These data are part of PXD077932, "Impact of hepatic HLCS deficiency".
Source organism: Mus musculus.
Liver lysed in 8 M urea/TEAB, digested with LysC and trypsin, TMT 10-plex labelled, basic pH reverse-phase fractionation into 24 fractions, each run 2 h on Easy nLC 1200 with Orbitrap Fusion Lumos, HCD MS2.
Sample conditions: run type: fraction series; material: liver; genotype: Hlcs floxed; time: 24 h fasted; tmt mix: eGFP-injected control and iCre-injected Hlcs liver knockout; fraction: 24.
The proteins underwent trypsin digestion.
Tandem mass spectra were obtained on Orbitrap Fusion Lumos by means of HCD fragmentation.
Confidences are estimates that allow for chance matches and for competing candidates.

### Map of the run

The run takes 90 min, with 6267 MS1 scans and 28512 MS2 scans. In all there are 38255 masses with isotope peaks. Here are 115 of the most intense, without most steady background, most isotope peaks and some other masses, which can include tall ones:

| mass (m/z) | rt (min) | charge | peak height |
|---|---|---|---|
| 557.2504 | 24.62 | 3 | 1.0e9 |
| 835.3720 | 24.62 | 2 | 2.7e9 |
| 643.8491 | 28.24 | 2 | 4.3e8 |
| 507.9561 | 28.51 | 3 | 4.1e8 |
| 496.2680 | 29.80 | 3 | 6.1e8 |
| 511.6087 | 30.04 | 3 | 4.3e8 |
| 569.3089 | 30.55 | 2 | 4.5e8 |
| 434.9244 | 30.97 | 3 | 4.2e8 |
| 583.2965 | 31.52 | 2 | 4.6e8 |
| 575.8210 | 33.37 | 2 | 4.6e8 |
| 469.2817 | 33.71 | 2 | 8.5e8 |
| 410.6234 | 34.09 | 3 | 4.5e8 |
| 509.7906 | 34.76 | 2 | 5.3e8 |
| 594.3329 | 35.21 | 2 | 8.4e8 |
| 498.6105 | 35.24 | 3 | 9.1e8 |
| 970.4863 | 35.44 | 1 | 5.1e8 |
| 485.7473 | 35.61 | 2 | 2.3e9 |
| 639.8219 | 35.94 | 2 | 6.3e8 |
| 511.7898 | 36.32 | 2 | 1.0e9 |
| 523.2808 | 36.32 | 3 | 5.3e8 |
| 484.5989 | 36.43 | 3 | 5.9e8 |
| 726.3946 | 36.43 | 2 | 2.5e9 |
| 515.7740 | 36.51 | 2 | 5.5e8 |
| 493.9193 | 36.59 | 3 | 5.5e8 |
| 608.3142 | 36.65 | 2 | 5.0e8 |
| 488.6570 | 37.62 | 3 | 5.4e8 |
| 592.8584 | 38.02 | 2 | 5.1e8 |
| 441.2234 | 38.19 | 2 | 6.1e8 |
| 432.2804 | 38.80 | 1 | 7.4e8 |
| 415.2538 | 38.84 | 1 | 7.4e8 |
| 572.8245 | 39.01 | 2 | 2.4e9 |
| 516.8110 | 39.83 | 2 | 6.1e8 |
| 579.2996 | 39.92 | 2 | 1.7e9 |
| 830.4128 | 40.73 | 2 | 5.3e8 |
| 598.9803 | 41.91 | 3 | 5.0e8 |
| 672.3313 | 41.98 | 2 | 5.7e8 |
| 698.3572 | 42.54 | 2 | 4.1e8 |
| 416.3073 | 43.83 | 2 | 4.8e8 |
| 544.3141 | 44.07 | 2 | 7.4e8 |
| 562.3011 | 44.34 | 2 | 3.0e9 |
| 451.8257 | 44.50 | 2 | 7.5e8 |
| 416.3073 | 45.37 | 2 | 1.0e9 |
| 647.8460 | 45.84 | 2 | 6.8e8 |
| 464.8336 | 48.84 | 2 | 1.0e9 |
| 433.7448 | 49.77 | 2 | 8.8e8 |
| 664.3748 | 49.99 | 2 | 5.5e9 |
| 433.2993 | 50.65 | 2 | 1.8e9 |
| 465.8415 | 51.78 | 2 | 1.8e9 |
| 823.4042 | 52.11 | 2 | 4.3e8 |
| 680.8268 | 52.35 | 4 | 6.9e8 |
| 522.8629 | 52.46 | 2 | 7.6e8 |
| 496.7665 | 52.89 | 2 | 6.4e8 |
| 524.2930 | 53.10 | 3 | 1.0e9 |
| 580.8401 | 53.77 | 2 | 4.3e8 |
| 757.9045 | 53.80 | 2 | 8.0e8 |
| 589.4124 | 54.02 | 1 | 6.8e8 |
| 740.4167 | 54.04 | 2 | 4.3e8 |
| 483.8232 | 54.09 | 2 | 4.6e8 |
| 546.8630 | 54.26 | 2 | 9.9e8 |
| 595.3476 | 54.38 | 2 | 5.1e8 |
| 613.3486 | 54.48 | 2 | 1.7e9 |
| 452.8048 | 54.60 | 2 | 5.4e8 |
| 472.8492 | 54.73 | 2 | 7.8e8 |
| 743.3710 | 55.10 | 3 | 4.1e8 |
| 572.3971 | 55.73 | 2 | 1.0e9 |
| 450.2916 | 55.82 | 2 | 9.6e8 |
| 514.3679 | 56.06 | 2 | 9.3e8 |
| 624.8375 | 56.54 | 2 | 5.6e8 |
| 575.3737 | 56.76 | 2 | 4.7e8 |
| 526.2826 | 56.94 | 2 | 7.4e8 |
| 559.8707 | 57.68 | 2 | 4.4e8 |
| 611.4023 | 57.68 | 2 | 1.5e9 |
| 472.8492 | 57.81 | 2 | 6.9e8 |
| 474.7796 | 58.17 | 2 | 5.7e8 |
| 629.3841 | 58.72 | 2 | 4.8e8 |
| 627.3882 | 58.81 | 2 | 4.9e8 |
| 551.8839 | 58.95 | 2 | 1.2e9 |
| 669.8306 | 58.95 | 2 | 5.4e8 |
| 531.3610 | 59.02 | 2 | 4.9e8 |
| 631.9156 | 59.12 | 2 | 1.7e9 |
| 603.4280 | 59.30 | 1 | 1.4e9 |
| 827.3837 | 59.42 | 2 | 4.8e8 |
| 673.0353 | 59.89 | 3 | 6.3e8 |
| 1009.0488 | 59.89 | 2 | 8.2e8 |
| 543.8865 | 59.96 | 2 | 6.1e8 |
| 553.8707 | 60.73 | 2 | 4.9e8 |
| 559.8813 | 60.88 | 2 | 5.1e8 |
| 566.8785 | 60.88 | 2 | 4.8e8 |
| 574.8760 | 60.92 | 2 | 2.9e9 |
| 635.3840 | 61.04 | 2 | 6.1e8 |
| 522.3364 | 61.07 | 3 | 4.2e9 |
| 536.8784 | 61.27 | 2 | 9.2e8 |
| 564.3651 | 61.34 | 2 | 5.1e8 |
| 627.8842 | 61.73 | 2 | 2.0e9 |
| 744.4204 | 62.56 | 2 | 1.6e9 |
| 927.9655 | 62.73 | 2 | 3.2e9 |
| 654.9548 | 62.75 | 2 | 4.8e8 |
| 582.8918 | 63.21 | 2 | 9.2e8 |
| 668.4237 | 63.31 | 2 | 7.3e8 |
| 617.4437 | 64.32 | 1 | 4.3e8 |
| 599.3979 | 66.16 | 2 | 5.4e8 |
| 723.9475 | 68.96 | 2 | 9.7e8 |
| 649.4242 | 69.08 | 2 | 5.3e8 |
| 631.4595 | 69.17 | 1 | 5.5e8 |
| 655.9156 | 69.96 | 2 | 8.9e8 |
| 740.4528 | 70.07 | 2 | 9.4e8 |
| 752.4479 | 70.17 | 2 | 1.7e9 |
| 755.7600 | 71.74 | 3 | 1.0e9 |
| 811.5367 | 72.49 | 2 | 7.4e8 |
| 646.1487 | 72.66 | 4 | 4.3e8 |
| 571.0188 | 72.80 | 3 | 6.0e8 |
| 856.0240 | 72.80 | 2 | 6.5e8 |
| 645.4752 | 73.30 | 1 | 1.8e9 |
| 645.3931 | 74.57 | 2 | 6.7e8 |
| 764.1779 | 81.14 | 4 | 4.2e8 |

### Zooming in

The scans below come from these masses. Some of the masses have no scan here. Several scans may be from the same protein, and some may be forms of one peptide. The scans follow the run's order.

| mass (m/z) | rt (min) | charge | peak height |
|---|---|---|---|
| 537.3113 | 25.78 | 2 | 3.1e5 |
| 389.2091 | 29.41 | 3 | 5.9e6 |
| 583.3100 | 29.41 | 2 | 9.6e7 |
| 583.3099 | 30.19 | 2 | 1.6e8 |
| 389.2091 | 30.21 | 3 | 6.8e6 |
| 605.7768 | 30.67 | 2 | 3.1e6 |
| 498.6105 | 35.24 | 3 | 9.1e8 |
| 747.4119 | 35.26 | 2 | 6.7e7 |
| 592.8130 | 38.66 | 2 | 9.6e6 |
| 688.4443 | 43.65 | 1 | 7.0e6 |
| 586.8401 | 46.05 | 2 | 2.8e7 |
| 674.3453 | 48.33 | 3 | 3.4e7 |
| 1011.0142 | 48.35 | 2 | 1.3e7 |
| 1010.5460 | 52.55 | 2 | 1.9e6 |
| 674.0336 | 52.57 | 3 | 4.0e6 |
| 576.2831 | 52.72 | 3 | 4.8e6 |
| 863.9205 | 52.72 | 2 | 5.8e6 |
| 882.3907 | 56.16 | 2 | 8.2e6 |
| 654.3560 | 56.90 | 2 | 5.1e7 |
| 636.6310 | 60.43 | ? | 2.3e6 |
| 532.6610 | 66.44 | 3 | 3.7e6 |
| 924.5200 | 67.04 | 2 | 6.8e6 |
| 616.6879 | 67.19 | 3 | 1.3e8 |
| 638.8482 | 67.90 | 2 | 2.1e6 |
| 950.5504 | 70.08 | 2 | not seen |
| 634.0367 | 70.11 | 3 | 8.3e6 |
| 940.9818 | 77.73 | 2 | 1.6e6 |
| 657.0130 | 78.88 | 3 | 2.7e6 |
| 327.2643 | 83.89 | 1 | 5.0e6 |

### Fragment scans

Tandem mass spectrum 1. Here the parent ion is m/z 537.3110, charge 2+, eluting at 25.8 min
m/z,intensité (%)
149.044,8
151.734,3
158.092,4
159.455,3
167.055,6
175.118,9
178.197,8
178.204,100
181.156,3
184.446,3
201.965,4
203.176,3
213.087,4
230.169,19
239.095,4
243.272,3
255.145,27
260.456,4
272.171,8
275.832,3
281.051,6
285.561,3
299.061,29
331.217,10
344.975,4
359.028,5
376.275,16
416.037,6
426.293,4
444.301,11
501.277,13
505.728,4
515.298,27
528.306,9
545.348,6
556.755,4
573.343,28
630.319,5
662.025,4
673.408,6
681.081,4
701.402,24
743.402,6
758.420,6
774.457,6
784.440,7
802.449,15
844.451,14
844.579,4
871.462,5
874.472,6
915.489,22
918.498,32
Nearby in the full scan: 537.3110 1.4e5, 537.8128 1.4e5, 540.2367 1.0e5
What it could be:
  (tmt)-TLEQTPR, 99%
Annotation:
mz,ion
158.092,y1-NH3
175.118,y1
230.169,tag ion
255.145,y2-NH3
272.171,y2
331.217,b1
426.293,b2-H2O
444.301,b2
501.277,y4
528.306,precursor-H2O++
545.348,a3
573.343,b3
630.319,y5
673.408,a4
701.402,b4
743.402,y6
774.457,a5
784.440,b5-H2O
802.449,b5

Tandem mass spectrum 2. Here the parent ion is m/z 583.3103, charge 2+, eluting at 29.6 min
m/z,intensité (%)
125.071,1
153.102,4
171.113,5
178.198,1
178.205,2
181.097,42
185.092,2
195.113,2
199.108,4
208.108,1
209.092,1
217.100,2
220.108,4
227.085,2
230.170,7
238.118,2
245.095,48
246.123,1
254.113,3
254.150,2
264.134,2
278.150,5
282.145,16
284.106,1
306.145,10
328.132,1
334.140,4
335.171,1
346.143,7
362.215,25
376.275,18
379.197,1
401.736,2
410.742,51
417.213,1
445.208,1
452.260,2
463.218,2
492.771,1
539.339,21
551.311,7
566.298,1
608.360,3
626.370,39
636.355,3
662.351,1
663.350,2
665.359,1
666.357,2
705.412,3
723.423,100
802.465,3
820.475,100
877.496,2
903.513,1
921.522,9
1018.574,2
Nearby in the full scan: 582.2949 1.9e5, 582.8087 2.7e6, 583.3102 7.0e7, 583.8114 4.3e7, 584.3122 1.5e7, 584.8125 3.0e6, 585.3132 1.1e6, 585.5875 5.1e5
What it could be:
  M(ox)PTPPSYK(tmt), 99%
Annotation:
mz,ion
171.113,internal PT-CO
181.097,b2-CH4SO
185.092,internal PS
195.113,internal PP
199.108,internal PT
217.100,a2
227.085,b2-H2O
230.170,tag ion
245.095,b2
282.145,b3-CH4SO
328.132,b3-H2O
346.143,b3
362.215,y4++
376.275,y1
379.197,b4-CH4SO
401.736,y5-H2O++
410.742,y5++
445.208,internal PPSY
452.260,y6-H2O++
539.339,y2
551.311,precursor-CH4SO++
608.360,y3-H2O
626.370,y3
705.412,y4-H2O
723.423,y4
802.465,y5-H2O
820.475,y5
903.513,y6-H2O
921.522,y6
1018.574,y7

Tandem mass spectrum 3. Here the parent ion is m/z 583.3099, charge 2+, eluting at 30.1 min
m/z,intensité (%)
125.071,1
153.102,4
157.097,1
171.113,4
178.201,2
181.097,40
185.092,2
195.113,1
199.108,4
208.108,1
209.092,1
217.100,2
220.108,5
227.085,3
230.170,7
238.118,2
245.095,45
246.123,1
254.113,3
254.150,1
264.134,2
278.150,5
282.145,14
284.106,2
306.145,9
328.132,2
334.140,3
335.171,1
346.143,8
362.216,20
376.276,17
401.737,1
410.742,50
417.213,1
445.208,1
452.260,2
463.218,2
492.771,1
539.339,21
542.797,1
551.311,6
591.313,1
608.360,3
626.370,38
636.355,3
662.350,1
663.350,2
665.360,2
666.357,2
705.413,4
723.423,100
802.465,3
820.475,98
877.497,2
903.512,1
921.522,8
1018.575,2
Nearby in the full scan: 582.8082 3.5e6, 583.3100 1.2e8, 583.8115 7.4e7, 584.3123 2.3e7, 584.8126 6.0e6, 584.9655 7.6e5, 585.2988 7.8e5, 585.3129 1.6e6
Same precursor as scan 2. The peaks in common include that scan's y2, y3, y4, y4++, y5, y5++, y6 and y7.
What it could be:
  M(ox)PTPPSYK(tmt), 99%
Annotation:
mz,ion
157.097,internal PS-CO
171.113,internal PT-CO
181.097,b2-CH4SO
185.092,internal PS
195.113,internal PP
199.108,internal PT
217.100,a2
227.085,b2-H2O
230.170,tag ion
245.095,b2
282.145,b3-CH4SO
328.132,b3-H2O
346.143,b3
362.216,y4++
376.276,y1
401.737,y5-H2O++
410.742,y5++
445.208,internal PPSY
452.260,y6-H2O++
539.339,y2
551.311,precursor-CH4SO++
608.360,y3-H2O
626.370,y3
705.413,y4-H2O
723.423,y4
802.465,y5-H2O
820.475,y5
903.512,y6-H2O
921.522,y6
1018.575,y7

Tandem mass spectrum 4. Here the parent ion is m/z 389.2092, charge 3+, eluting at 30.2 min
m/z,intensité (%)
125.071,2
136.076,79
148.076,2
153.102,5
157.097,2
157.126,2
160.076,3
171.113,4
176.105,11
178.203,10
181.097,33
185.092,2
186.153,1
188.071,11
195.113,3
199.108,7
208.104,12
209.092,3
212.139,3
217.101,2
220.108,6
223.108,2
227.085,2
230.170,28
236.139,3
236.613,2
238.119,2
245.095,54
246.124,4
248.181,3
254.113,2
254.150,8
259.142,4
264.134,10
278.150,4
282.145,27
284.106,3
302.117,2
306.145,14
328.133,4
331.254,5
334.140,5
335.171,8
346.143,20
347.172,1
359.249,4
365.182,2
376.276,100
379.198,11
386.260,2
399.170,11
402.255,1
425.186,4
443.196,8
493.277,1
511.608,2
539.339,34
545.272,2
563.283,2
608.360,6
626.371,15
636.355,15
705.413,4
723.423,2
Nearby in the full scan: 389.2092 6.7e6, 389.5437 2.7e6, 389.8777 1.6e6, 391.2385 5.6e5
Same neutral mass as scan 2, in a different charge state. The peaks in common include scan 2's b2, b3, y1, y2, y3 and y4.
What it could be:
  M(ox)PTPPSYK(tmt), 95%
Annotation:
mz,ion
136.076,Imm-Y
157.097,internal PS-CO
171.113,internal PT-CO
181.097,b2-CH4SO
185.092,internal PS
195.113,internal PP
199.108,internal PT
217.101,a2
227.085,b2-H2O
230.170,tag ion
245.095,b2
282.145,b3-CH4SO
328.133,b3-H2O
346.143,b3
359.249,y1-NH3
376.276,y1
379.198,b4-CH4SO
425.186,b4-H2O
443.196,b4
539.339,y2
563.283,b6-CH4SO
608.360,y3-H2O
626.371,y3
705.413,y4-H2O
723.423,y4

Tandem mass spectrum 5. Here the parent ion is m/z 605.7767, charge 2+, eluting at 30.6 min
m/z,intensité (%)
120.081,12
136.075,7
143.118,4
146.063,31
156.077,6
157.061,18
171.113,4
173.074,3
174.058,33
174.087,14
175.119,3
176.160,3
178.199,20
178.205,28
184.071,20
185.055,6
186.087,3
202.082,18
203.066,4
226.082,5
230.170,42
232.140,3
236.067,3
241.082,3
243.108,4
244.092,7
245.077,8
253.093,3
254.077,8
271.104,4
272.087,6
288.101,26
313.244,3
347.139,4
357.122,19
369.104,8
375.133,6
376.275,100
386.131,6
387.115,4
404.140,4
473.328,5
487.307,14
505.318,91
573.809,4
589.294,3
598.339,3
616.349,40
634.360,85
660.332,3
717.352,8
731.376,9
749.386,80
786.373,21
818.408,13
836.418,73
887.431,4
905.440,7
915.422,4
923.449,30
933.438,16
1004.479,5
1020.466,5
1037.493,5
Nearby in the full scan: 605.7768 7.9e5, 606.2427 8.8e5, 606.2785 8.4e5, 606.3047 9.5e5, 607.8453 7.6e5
What it could be:
  (ac)-MNSSDEEK(tmt), 99%
Annotation:
mz,ion
146.063,a1
174.058,b1
174.087,internal NS-CO
184.071,internal NS-H2O
185.055,internal SD-H2O
202.082,internal NS
203.066,internal SD
230.170,tag ion
245.077,internal DE
288.101,b2
347.139,a3
357.122,b3-H2O
375.133,b3
376.275,y1
404.140,internal NSSD
487.307,y2-H2O
505.318,y2
616.349,y3-H2O
634.360,y3
731.376,y4-H2O
749.386,y4
818.408,y5-H2O
836.418,y5
905.440,y6-H2O
923.449,y6
1020.466,y7-NH3
1037.493,y7

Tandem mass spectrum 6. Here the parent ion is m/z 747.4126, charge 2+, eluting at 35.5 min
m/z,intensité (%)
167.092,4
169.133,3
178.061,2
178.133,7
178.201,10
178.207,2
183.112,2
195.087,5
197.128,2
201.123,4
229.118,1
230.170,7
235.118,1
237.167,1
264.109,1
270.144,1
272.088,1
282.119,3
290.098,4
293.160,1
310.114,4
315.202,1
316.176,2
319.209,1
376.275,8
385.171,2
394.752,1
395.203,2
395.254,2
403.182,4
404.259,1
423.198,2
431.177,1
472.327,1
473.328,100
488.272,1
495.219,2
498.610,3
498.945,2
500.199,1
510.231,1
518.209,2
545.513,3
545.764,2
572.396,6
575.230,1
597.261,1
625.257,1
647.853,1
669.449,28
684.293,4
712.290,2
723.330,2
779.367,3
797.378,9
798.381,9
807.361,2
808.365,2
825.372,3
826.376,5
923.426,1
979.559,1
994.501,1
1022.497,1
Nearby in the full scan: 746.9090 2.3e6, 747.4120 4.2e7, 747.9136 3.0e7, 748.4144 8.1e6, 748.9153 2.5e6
What it could be:
  ISSDLDGHPVPK(tmt), 98%
Annotation:
mz,ion
167.092,internal GH-CO
169.133,internal PV-CO
183.112,b2-H2O
195.087,internal GH
197.128,internal PV
201.123,b2
229.118,internal DL
230.170,tag ion
235.118,internal HP
270.144,b3-H2O
272.088,internal SSD-H2O
290.098,internal SSD
310.114,internal DGH
376.275,y1
385.171,b4-H2O
403.182,b4
423.198,internal LDGH
431.177,internal SDLD
473.328,y2
572.396,y3
669.449,y4
797.378,a8
798.381,a8 13C
807.361,b8-H2O
808.365,b8-H2O 13C
825.372,b8

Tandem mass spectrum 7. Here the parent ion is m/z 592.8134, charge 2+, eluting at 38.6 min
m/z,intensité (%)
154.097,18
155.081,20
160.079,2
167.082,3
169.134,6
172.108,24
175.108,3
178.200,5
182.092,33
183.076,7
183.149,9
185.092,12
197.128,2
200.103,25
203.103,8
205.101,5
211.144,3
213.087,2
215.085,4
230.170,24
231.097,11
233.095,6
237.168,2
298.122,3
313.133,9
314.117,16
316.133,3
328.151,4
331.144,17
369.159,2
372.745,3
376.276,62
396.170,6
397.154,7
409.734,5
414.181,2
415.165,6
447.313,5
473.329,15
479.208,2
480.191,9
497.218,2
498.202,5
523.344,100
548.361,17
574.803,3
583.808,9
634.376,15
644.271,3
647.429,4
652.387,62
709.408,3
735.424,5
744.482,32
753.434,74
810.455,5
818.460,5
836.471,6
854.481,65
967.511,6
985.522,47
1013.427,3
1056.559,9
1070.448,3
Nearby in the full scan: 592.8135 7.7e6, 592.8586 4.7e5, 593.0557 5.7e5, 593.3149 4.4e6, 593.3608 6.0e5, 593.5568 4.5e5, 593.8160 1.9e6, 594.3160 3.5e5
What it could be:
  QAMTTEFK(tmt), 99%
Annotation:
mz,ion
172.108,a2
175.108,internal TT-CO
182.092,b2-H2O
183.076,b2-NH3
185.092,internal TT-H2O
200.103,b2
203.103,internal TT
205.101,internal MT-CO
213.087,internal TE-H2O
215.085,internal MT-H2O
230.170,tag ion
231.097,internal TE
233.095,internal MT
313.133,b3-H2O
314.117,b3-NH3
331.144,b3
376.276,y1
414.181,b4-H2O
415.165,b4-NH3
523.344,y2
583.808,precursor-H2O++
634.376,y3-H2O
644.271,b6-H2O
652.387,y3
735.424,y4-H2O
753.434,y4
836.471,y5-H2O
854.481,y5
967.511,y6-H2O
985.522,y6
1056.559,y7

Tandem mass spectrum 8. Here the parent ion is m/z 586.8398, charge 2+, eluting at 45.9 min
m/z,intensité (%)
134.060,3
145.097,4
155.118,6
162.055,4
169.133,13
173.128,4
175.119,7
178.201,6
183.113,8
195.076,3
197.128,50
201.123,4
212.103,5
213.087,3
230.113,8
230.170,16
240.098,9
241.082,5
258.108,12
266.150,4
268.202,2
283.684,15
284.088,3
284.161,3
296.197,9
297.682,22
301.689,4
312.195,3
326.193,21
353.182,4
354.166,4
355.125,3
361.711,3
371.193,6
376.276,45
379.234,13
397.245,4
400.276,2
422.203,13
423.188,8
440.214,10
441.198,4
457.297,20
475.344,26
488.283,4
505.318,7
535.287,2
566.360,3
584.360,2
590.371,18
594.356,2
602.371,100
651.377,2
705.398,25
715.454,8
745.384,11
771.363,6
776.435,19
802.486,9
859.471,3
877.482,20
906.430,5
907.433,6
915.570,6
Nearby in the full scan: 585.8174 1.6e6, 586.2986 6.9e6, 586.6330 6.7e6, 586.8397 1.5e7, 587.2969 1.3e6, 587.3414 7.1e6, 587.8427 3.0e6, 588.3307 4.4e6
What it could be:
  QELSIPEK(tmt), 99%
Annotation:
mz,ion
230.113,a2
230.170,tag ion
240.098,b2-H2O
241.082,b2-NH3
258.108,b2
353.182,b3-H2O
354.166,b3-NH3
371.193,b3
376.276,y1
440.214,b4-H2O
441.198,b4-NH3
505.318,y2
584.360,y3-H2O
602.371,y3
715.454,y4
802.486,y5
915.570,y6

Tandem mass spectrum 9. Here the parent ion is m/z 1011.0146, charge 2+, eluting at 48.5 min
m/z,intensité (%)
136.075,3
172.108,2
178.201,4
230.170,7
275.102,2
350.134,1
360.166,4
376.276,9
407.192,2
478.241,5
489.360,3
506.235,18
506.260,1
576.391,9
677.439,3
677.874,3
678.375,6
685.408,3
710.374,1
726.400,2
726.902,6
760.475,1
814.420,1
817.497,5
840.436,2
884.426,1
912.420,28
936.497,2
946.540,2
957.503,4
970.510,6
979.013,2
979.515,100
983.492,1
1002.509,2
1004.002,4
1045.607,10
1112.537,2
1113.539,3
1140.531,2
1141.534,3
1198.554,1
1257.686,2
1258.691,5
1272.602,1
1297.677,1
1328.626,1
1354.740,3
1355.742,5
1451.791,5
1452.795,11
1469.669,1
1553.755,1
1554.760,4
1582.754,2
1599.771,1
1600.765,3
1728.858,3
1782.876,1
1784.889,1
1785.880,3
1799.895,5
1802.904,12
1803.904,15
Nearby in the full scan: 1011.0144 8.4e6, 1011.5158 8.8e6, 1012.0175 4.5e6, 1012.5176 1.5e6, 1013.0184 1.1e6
What it could be:
  (ac)-SYGRPPPDVEGM(ox)TSLK(tmt), 99%
Annotation:
mz,ion
136.075,Imm-Y
230.170,tag ion
275.102,b2-H2O
350.134,b3
376.276,y1
407.192,internal PPPD
478.241,a4
489.360,y2
506.235,b4
506.260,internal PPPDV
576.391,y3
677.439,y4
760.475,y5-CH4SO
817.497,y6-CH4SO
884.426,a8
912.420,b8
946.540,y7-CH4SO
979.013,precursor-CH4SO++
1002.509,precursor-NH3++
1045.607,y8-CH4SO
1112.537,a10
1140.531,b10
1257.686,y10-CH4SO
1354.740,y11-CH4SO
1451.791,y12-CH4SO

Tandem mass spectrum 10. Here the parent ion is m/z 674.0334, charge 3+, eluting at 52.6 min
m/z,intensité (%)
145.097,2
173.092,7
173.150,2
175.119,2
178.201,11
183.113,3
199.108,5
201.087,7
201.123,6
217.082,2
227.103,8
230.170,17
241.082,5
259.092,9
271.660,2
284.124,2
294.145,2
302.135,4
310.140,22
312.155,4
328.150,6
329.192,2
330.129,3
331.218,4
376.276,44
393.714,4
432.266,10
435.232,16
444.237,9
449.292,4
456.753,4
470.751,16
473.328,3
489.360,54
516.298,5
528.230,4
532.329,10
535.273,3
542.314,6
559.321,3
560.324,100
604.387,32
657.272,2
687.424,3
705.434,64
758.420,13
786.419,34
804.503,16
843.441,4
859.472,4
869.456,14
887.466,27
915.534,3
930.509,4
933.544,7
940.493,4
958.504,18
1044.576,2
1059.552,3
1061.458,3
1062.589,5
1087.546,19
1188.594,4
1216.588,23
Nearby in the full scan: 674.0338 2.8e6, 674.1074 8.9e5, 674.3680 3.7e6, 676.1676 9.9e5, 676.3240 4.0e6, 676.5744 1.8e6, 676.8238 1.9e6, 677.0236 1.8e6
What it could be:
  (tmt)-TTQPETAEEVTDLK(tmt), 99%
Annotation:
mz,ion
145.097,internal TA-CO
173.092,internal TA
183.113,internal VT-H2O
199.108,internal PE-CO
201.087,internal AE
201.123,internal VT
217.082,internal TD
227.103,internal PE
230.170,tag ion
241.082,internal EE-H2O
259.092,internal EE
284.124,internal ETA-H2O
302.135,internal ETA
310.140,internal PET-H2O
328.150,internal PET
330.129,internal AEE
331.218,b1
376.276,y1
432.266,b2
489.360,y2
528.230,internal PETAE
532.329,a3
542.314,b3-H2O
560.324,b3
604.387,y3
657.272,internal PETAEE
687.424,y4-H2O
705.434,y4
758.420,a5
786.419,b5
804.503,y5
859.472,a6
869.456,b6-H2O
887.466,b6
915.534,y6-H2O
930.509,a7
933.544,y6
940.493,b7-H2O
958.504,b7
1044.576,y7-H2O
1059.552,a8
1062.589,y7
1087.546,b8
1188.594,a9
1216.588,b9

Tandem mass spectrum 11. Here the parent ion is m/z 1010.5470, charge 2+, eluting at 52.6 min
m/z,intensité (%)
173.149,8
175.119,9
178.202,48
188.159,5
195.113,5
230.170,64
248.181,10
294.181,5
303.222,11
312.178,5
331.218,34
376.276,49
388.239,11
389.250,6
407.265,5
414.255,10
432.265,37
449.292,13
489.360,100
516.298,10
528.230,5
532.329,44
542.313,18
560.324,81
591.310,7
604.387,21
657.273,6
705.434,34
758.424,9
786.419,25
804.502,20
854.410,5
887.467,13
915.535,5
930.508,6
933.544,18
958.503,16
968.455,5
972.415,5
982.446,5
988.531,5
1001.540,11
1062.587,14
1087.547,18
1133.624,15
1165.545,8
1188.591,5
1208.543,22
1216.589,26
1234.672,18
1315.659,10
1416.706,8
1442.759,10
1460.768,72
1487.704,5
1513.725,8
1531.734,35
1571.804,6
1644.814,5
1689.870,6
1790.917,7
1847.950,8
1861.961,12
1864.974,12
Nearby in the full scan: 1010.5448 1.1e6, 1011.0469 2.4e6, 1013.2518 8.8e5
Same neutral mass as scan 10, in a different charge state and at about the same time. Shared peaks include scan 10's b9, y1, y2, y3, y4, y5, y6 and y7.
What it could be:
  (tmt)-TTQPETAEEVTDLK(tmt), 99%
Annotation:
mz,ion
230.170,tag ion
303.222,a1
331.218,b1
376.276,y1
414.255,b2-H2O
432.265,b2
489.360,y2
528.230,internal PETAE
532.329,a3
542.313,b3-H2O
560.324,b3
604.387,y3
657.273,internal PETAEE
705.434,y4
758.424,a5
786.419,b5
804.502,y5
887.467,b6
915.535,y6-H2O
930.508,a7
933.544,y6
958.503,b7
1001.540,precursor-H2O++
1062.587,y7
1087.547,b8
1133.624,y8
1188.591,a9
1216.589,b9
1234.672,y9
1315.659,b10
1416.706,b11
1442.759,y11-H2O
1460.768,y11
1513.725,b12-H2O
1531.734,b12
1571.804,y12-NH3
1644.814,b13
1689.870,y13

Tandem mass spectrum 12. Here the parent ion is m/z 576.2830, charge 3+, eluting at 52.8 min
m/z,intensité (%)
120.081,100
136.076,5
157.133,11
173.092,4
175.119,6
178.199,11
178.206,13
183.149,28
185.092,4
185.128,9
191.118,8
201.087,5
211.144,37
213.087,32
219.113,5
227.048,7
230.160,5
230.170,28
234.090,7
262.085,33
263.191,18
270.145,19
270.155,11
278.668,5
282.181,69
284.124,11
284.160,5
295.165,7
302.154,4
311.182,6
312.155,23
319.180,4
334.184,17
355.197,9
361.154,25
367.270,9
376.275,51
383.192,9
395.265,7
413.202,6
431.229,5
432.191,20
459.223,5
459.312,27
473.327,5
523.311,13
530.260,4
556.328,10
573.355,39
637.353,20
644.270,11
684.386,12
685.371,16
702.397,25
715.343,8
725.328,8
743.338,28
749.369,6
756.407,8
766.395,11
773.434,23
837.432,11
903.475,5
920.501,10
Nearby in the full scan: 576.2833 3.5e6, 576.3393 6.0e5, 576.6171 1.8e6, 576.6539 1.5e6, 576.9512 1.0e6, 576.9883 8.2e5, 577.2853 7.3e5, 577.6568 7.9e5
What it could be:
  TC(cam)VAPDVFAENM(ox)K(tmt), 99%
Annotation:
mz,ion
120.081,Imm-F
230.170,tag ion
234.090,a2
262.085,b2
284.124,internal APD
312.155,internal PDV
319.180,y3++
361.154,b3
376.275,y1
383.192,internal VAPD
432.191,b4
459.223,internal PDVF
459.312,y2-CH4SO
523.311,y2
530.260,internal PDVFA
573.355,y3-CH4SO
637.353,y3
644.270,b6
702.397,y4-CH4SO
715.343,a7
725.328,b7-H2O
743.338,b7
749.369,y4-NH3
766.395,y4
773.434,y5-CH4SO
837.432,y5
920.501,y6-CH4SO

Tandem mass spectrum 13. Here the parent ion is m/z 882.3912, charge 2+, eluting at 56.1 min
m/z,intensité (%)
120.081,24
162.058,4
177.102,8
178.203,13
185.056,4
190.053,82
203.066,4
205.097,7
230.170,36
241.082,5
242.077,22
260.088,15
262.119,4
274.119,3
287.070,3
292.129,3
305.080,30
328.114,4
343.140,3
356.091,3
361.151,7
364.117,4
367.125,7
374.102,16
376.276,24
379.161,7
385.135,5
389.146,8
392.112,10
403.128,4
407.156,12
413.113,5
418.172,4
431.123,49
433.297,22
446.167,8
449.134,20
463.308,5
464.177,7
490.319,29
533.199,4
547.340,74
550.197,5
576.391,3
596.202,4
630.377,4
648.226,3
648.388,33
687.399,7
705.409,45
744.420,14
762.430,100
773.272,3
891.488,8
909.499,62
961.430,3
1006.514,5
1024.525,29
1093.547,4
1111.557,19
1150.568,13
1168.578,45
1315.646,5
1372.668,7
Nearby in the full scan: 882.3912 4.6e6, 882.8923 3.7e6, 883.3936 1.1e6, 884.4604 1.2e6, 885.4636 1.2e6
What it could be:
  (ac)-M(ox)DSGFGSDFGGTGGGK(tmt), 99%
Annotation:
mz,ion
120.081,Imm-F
162.058,a1
177.102,internal GF-CO
185.056,internal DS-H2O
190.053,b1
203.066,internal DS
205.097,internal GF
230.170,tag ion
241.082,b2-CH4SO
242.077,internal DSG-H2O
260.088,internal DSG
262.119,internal GFG
274.119,internal SGF-H2O
287.070,b2-H2O
292.129,internal SGF
305.080,b2
328.114,b3-CH4SO
364.117,a3
374.102,b3-H2O
376.276,y1
385.135,b4-CH4SO
392.112,b3
407.156,internal DSGF
431.123,b4-H2O
433.297,y2
449.134,b4
490.319,y3
547.340,y4
596.202,b5
630.377,y5-H2O
648.388,y5
687.399,y6-H2O
705.409,y6
744.420,y7-H2O
762.430,y7
891.488,y8-H2O
909.499,y8
1006.514,y9-H2O
1024.525,y9
1093.547,y10-H2O
1111.557,y10
1150.568,y11-H2O
1168.578,y11
1315.646,y12
1372.668,y13

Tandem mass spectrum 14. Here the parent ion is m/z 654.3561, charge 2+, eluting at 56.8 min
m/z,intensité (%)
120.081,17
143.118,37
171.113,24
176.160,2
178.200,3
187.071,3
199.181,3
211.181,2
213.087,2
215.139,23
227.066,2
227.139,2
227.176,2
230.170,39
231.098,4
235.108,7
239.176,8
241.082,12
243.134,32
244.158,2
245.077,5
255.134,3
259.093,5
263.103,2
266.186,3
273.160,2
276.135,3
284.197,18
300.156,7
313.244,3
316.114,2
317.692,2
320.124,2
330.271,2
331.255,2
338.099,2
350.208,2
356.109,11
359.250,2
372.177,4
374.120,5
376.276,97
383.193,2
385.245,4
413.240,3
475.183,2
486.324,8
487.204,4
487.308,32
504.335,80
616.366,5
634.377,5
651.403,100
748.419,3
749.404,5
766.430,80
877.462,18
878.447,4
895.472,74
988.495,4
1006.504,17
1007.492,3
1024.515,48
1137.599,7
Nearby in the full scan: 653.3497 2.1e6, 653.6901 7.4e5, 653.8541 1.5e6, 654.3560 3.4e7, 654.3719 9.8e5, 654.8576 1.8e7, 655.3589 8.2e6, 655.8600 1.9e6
What it could be:
  GLLEEDFQK(tmt), 99%
Annotation:
mz,ion
120.081,Imm-F
143.118,a2
171.113,b2
199.181,internal LL-CO
215.139,internal LE-CO
227.066,internal ED-H2O
227.176,internal LL
230.170,tag ion
231.098,internal EE-CO
235.108,internal DF-CO
241.082,internal EE-H2O
243.134,internal LE
245.077,internal ED
259.093,internal EE
263.103,internal DF
266.186,b3-H2O
276.135,internal FQ
284.197,b3
356.109,internal EED-H2O
359.250,y1-NH3
372.177,internal LEE
374.120,internal EED
376.276,y1
385.245,a4
413.240,b4
486.324,y2-H2O
487.204,internal LEED
487.308,y2-NH3
504.335,y2
634.377,y3-NH3
651.403,y3
748.419,y4-H2O
749.404,y4-NH3
766.430,y4
877.462,y5-H2O
878.447,y5-NH3
895.472,y5
1006.504,y6-H2O
1007.492,y6-NH3
1024.515,y6
1137.599,y7

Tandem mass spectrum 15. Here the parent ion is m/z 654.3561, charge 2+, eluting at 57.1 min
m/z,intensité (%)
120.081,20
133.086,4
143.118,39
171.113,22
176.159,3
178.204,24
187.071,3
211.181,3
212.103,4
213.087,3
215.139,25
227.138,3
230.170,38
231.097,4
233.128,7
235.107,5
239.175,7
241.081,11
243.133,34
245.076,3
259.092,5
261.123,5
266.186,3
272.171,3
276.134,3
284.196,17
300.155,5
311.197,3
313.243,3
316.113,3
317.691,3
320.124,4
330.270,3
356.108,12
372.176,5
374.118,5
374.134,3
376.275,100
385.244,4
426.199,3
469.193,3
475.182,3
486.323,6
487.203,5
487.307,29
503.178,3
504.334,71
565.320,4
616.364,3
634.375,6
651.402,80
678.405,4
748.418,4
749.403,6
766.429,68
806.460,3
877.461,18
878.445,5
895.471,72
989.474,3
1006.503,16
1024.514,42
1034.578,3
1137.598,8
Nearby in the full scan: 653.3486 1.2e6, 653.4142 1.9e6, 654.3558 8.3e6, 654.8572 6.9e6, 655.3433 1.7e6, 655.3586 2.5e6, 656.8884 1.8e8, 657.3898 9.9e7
The same precursor as scan 14 and at about the same time. Shared peaks include scan 14's b3, y1, y2, y3, y4, y5, y6 and y7.
What it could be:
  GLLEEDFQK(tmt), 99%
Annotation:
mz,ion
120.081,Imm-F
143.118,a2
171.113,b2
215.139,internal LE-CO
230.170,tag ion
231.097,internal EE-CO
241.081,internal EE-H2O
243.133,internal LE
245.076,internal ED
259.092,internal EE
266.186,b3-H2O
276.134,internal FQ
284.196,b3
356.108,internal EED-H2O
372.176,internal LEE
374.118,internal EED
376.275,y1
486.323,y2-H2O
487.203,internal LEED
487.307,y2-NH3
504.334,y2
634.375,y3-NH3
651.402,y3
748.418,y4-H2O
749.403,y4-NH3
766.429,y4
877.461,y5-H2O
878.445,y5-NH3
895.471,y5
1006.503,y6-H2O
1024.514,y6
1137.598,y7

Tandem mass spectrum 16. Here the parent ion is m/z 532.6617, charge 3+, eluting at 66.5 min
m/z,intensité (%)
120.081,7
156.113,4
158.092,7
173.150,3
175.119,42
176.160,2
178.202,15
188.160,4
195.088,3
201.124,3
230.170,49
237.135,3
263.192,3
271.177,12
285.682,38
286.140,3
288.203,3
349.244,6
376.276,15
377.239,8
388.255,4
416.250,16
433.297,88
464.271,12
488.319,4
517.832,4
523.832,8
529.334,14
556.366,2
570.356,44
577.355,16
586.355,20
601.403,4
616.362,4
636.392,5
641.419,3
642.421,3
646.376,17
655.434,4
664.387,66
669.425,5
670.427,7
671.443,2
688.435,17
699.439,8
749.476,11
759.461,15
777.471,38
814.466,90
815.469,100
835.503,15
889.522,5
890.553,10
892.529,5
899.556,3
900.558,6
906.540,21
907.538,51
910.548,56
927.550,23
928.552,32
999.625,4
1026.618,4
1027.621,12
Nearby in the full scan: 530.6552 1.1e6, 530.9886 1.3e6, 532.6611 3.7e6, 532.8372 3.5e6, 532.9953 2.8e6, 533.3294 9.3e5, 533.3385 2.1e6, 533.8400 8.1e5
What it could be:
  (tmt)-WIGLDLVHGK(tmt), 99%
Annotation:
mz,ion
230.170,tag ion
285.682,y3++
286.140,internal GLD
376.276,y1
388.255,a1
416.250,b1
433.297,y2
529.334,b2
570.356,y3
586.355,b3
669.425,y4
671.443,a4
699.439,b4
814.466,b5
899.556,a6
927.550,b6
1026.618,b7

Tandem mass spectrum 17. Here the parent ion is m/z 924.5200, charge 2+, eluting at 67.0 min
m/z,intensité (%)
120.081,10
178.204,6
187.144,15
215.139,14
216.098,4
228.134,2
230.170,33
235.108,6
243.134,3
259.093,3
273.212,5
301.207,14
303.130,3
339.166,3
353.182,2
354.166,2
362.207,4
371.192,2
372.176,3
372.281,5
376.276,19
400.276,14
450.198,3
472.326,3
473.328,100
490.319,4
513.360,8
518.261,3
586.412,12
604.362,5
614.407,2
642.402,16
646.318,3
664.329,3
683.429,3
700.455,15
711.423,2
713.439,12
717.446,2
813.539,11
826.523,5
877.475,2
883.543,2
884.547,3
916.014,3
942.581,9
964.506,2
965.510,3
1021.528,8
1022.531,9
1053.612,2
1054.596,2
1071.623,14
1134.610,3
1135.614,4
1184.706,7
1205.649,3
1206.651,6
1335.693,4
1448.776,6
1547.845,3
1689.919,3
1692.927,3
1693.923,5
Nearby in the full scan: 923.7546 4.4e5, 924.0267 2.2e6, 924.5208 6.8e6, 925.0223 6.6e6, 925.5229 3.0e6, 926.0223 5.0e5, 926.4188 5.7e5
What it could be: unassigned

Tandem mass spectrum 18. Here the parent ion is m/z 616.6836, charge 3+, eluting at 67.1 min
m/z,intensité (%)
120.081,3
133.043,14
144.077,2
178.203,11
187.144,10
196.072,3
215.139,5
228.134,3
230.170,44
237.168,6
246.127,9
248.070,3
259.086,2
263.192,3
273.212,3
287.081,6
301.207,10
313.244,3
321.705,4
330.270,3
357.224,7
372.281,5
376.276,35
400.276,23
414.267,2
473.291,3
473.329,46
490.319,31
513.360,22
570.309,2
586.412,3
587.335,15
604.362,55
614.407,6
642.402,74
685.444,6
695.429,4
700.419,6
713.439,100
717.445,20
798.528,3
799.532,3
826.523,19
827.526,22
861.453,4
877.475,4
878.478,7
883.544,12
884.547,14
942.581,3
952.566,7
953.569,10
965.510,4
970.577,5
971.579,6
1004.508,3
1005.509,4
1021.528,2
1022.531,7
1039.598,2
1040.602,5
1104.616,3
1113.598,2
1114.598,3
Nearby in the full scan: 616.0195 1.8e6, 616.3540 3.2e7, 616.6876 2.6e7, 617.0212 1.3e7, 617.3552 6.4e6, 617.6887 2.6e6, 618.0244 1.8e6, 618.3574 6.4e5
What it could be:
  (tmt)-AVLEALGSC(cam)LNNK(tmt) with an M+1 precursor, 90%
Annotation:
mz,ion
133.043,Imm-C(cam)
228.134,internal LN
230.170,tag ion
248.070,internal SC(cam)
273.212,a1
301.207,b1
372.281,a2
376.276,y1
400.276,b2
473.291,y2-NH3
490.319,y2
513.360,b3
587.335,y3-NH3
604.362,y3
614.407,a4
642.402,b4
685.444,a5
695.429,b5-H2O
700.419,y4-NH3
713.439,b5
717.445,y4
798.528,a6
799.532,a6 13C
826.523,b6
827.526,b6 13C
877.475,y5
878.478,y5 13C
883.544,b7
884.547,b7 13C
942.581,a8
952.566,b8-H2O
953.569,b8-H2O 13C
970.577,b8
971.579,b8 13C
1004.508,y7-NH3
1005.509,y7-NH3 13C
1021.528,y7
1022.531,y7 13C

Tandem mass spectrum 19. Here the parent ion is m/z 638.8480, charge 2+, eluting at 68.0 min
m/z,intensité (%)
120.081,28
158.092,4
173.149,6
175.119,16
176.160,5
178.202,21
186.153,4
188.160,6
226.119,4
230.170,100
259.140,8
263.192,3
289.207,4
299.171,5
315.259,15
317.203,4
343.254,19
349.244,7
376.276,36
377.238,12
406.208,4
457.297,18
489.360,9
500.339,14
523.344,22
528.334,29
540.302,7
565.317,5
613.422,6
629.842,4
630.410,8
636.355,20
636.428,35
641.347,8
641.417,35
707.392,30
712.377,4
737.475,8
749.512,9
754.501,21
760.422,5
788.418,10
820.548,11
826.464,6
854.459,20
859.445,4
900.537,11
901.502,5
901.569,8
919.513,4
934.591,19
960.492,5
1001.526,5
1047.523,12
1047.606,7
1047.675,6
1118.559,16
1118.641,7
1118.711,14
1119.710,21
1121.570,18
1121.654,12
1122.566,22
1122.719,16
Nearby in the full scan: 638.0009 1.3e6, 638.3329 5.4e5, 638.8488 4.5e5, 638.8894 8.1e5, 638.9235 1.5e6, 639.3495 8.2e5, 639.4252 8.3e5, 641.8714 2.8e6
What it could be:
  (tmt)-STFAAFFTR, 99%
Annotation:
mz,ion
120.081,Imm-F
158.092,y1-NH3
175.119,y1
230.170,tag ion
259.140,y2-NH3
289.207,a1
317.203,b1
406.208,y3-NH3
565.317,b3
629.842,precursor-H2O++
636.355,b4
707.392,b5
712.377,y6
826.464,a6
854.459,b6
859.445,y7
960.492,y8
1001.526,b7

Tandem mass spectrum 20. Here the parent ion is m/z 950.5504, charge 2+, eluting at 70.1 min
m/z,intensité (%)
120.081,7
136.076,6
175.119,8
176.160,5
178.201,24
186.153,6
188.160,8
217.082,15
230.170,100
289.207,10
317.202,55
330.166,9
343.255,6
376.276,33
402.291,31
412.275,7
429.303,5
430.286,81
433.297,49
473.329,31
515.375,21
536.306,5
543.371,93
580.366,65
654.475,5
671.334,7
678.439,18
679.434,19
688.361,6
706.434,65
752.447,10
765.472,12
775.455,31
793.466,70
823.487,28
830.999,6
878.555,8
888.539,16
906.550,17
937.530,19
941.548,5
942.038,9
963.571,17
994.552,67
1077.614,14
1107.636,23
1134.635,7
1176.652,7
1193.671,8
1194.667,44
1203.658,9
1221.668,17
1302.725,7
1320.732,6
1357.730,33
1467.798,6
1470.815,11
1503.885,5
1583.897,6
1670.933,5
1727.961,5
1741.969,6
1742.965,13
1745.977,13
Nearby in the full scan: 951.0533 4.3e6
What it could be:
  (tmt)-SLLYSIGNGSVFGK(tmt), 99%
Annotation:
mz,ion
120.081,Imm-F
136.076,Imm-Y
230.170,tag ion
289.207,a1
317.202,b1
376.276,y1
402.291,a2
412.275,b2-H2O
430.286,b2
433.297,y2
515.375,a3
543.371,b3
580.366,y3
678.439,a4
679.434,y4
706.434,b4
765.472,a5
775.455,b5-H2O
793.466,b5
823.487,y6
878.555,a6
888.539,b6-H2O
906.550,b6
937.530,y7
941.548,precursor-H2O++
942.038,precursor-NH3++
963.571,b7
994.552,y8
1077.614,b8
1107.636,y9
1134.635,b9
1176.652,y10-H2O
1193.671,a10
1194.667,y10
1203.658,b10-H2O
1221.668,b10
1302.725,b11-H2O
1320.732,b11
1357.730,y11
1467.798,b12
1470.815,y12
1583.897,y13

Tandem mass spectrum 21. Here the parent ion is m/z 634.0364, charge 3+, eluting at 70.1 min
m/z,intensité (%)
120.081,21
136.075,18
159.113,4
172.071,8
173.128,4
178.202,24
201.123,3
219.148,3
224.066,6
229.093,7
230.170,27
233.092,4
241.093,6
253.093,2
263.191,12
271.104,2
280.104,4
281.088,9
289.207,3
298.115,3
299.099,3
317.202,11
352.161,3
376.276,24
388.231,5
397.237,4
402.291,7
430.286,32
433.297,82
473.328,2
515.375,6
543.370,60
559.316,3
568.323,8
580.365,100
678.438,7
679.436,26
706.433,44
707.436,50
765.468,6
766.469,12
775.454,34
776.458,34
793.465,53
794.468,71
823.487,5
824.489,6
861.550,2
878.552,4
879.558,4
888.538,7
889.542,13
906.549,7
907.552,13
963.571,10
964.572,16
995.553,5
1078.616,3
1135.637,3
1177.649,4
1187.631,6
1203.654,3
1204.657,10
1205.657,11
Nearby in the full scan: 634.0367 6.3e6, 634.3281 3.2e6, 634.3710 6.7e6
Same neutral mass as scan 20, in a different charge state and at about the same time. Shared peaks include scan 20's b5, b6, b7, y1, y2, y3, y4 and y6.
What it could be:
  (tmt)-SLLYSIGNGSVFGK(tmt), 99%
Annotation:
mz,ion
120.081,Imm-F
136.075,Imm-Y
172.071,internal GN
173.128,internal SI-CO
201.123,internal SI
229.093,internal GNG
230.170,tag ion
289.207,a1
317.202,b1
376.276,y1
402.291,a2
430.286,b2
433.297,y2
515.375,a3
543.370,b3
580.365,y3
678.438,a4
679.436,y4
706.433,b4
765.468,a5
766.469,y5
775.454,b5-H2O
776.458,b5-H2O 13C
793.465,b5
823.487,y6
878.552,a6
888.538,b6-H2O
906.549,b6
963.571,b7
1177.649,y10-NH3
1203.654,b10-H2O

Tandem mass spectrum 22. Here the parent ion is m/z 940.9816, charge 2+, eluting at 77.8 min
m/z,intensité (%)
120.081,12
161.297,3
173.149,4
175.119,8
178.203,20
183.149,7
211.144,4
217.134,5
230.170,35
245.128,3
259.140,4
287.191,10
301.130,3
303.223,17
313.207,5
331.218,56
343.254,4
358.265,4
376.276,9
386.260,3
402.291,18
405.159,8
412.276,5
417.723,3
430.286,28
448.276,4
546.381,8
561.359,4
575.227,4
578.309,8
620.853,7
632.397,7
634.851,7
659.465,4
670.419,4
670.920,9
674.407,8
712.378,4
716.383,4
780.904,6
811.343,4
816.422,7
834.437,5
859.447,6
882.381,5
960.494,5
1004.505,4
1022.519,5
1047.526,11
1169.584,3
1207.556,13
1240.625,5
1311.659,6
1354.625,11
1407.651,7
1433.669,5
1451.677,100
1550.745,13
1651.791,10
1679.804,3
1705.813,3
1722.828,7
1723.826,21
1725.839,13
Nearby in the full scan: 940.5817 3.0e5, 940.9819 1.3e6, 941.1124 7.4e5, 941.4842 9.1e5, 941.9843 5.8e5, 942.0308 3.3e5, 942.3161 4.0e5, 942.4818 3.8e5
Relative to scan 19, the neutral mass is about 604.27 Da heavier. The peaks in common include that scan's y1, y6, y7 and y8. Moved by the same mass: that scan's b3 to 1169.584 (b8 here), b4 to 1240.625 (b9 here), b5 to 1311.659 (b10 here).
What it could be:
  (tmt)-TVPFC(cam)STFAAFFTR, 99%
Annotation:
mz,ion
120.081,Imm-F
175.119,y1
217.134,internal PF-CO
230.170,tag ion
245.128,internal PF
259.140,y2-NH3
303.223,a1
331.218,b1
402.291,a2
405.159,internal PFC(cam)
412.276,b2-H2O
430.286,b2
674.407,b4
712.378,y6
816.422,b5-H2O
834.437,b5
859.447,y7
960.494,y8
1004.505,b7-H2O
1022.519,b7
1047.526,y9
1169.584,b8
1207.556,y10
1240.625,b9
1311.659,b10
1354.625,y11
1433.669,y12-H2O
1451.677,y12
1550.745,y13

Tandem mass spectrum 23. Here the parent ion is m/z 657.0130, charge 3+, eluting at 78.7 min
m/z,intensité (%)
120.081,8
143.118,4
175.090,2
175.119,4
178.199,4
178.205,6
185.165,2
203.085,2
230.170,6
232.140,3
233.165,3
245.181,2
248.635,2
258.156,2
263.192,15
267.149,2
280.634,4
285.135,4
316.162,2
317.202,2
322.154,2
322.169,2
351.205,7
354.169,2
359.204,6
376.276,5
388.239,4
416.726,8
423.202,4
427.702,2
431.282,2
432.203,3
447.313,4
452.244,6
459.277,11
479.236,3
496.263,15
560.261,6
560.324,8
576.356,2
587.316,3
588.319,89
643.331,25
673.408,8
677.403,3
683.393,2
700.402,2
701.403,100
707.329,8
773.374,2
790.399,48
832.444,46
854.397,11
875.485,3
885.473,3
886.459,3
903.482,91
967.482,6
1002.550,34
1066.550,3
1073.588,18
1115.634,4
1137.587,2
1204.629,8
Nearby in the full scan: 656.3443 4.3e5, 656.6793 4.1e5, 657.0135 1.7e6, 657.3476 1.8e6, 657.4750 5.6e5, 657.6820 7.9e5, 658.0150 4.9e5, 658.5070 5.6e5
What it could be:
  (tmt)-SAAEIMAVLFFHTM(ox)R, 99%
Annotation:
mz,ion
120.081,Imm-F
175.090,internal MA-CO
175.119,y1
203.085,internal MA
230.170,tag ion
248.635,y4-CH4SO++
258.156,y2-CH4SO
280.634,y4++
285.135,internal FH
317.202,b1
322.154,y2
322.169,y5-CH4SO++
354.169,y5++
359.204,y3-CH4SO
388.239,b2
423.202,y3
427.702,y6++
431.282,a3
432.203,internal FFH
459.277,b3
496.263,y4-CH4SO
560.261,y4
560.324,a4
588.319,b4
643.331,y5-CH4SO
673.408,a5
683.393,b5-H2O
701.403,b5
707.329,y5
790.399,y6-CH4SO
832.444,b6
854.397,y6
875.485,a7
885.473,b7-H2O
903.482,b7
967.482,y7
1002.550,b8
1066.550,y8
1073.588,y9-CH4SO
1115.634,b9
1137.587,y9
1204.629,y10-CH4SO

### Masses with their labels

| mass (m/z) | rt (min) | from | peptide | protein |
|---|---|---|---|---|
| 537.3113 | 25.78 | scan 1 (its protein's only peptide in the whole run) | (tmt)-TLEQTPR | Entpd5 (rests on one peptide) |
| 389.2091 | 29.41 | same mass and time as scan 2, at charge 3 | M(ox)PTPPSYK(tmt) | Tkt |
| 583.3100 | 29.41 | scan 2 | M(ox)PTPPSYK(tmt) | Tkt |
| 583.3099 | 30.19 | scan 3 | M(ox)PTPPSYK(tmt) | Tkt |
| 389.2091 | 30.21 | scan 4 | M(ox)PTPPSYK(tmt) | Tkt |
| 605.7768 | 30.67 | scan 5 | (ac)-MNSSDEEK(tmt) | Shtn1 |
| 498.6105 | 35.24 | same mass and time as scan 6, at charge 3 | ISSDLDGHPVPK(tmt) | Tkt |
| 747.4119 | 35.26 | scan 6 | ISSDLDGHPVPK(tmt) | Tkt |
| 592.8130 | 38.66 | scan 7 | QAMTTEFK(tmt) | Shmt1 |
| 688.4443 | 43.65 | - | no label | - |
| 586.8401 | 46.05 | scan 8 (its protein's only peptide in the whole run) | QELSIPEK(tmt) | Abcb11 (rests on one peptide) |
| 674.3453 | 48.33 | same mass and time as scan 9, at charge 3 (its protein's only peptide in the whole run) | (ac)-SYGRPPPDVEGM(ox)TSLK(tmt) | Srsf2 (rests on one peptide) |
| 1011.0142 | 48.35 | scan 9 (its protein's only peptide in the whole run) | (ac)-SYGRPPPDVEGM(ox)TSLK(tmt) | Srsf2 (rests on one peptide) |
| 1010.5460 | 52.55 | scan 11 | (tmt)-TTQPETAEEVTDLK(tmt) | Shtn1 |
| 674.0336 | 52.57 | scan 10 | (tmt)-TTQPETAEEVTDLK(tmt) | Shtn1 |
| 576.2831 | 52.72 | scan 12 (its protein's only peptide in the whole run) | TC(cam)VAPDVFAENM(ox)K(tmt) | Hmgcs1 (rests on one peptide) |
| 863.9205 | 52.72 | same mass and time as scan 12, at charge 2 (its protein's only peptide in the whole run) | TC(cam)VAPDVFAENM(ox)K(tmt) | Hmgcs1 (rests on one peptide) |
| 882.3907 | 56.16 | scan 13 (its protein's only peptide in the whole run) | (ac)-M(ox)DSGFGSDFGGTGGGK(tmt) | Timm13 (rests on one peptide) |
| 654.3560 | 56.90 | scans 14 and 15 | GLLEEDFQK(tmt) | Shmt1 |
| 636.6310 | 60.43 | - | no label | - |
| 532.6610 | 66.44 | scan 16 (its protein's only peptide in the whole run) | (tmt)-WIGLDLVHGK(tmt) | Tcp1 (rests on one peptide) |
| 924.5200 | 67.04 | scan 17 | no label | - |
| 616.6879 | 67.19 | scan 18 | (tmt)-AVLEALGSC(cam)LNNK(tmt) with an M+1 precursor | Shmt1 |
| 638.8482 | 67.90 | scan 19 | (tmt)-STFAAFFTR | Tkt |
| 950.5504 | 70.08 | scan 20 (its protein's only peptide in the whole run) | (tmt)-SLLYSIGNGSVFGK(tmt) | Mdh1 (rests on one peptide) |
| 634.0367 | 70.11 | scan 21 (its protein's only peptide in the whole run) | (tmt)-SLLYSIGNGSVFGK(tmt) | Mdh1 (rests on one peptide) |
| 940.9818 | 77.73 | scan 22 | (tmt)-TVPFC(cam)STFAAFFTR | Tkt |
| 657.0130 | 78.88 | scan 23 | (tmt)-SAAEIMAVLFFHTM(ox)R | Tkt |
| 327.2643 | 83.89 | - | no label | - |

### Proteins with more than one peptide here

- Scans 2, 3, 4, 6, 19, 22 and 23: 5 peptides of Transketolase (Tkt, P40142). These scans cover residues 43-57, 103-114, 303-310 and 382-395 of its 623 residues.
- Scans 5, 10 and 11: 2 peptides of Shootin-1 (Shtn1, Q8K2Q9). These scans cover residues 1-8 and 393-406 of its 631 residues.
- Scans 7, 14, 15 and 18: 3 peptides of Serine hydroxymethyltransferase, cytosolic (Shmt1, P50431). These scans cover residues 54-66, 312-319 and 406-414 of its 478 residues.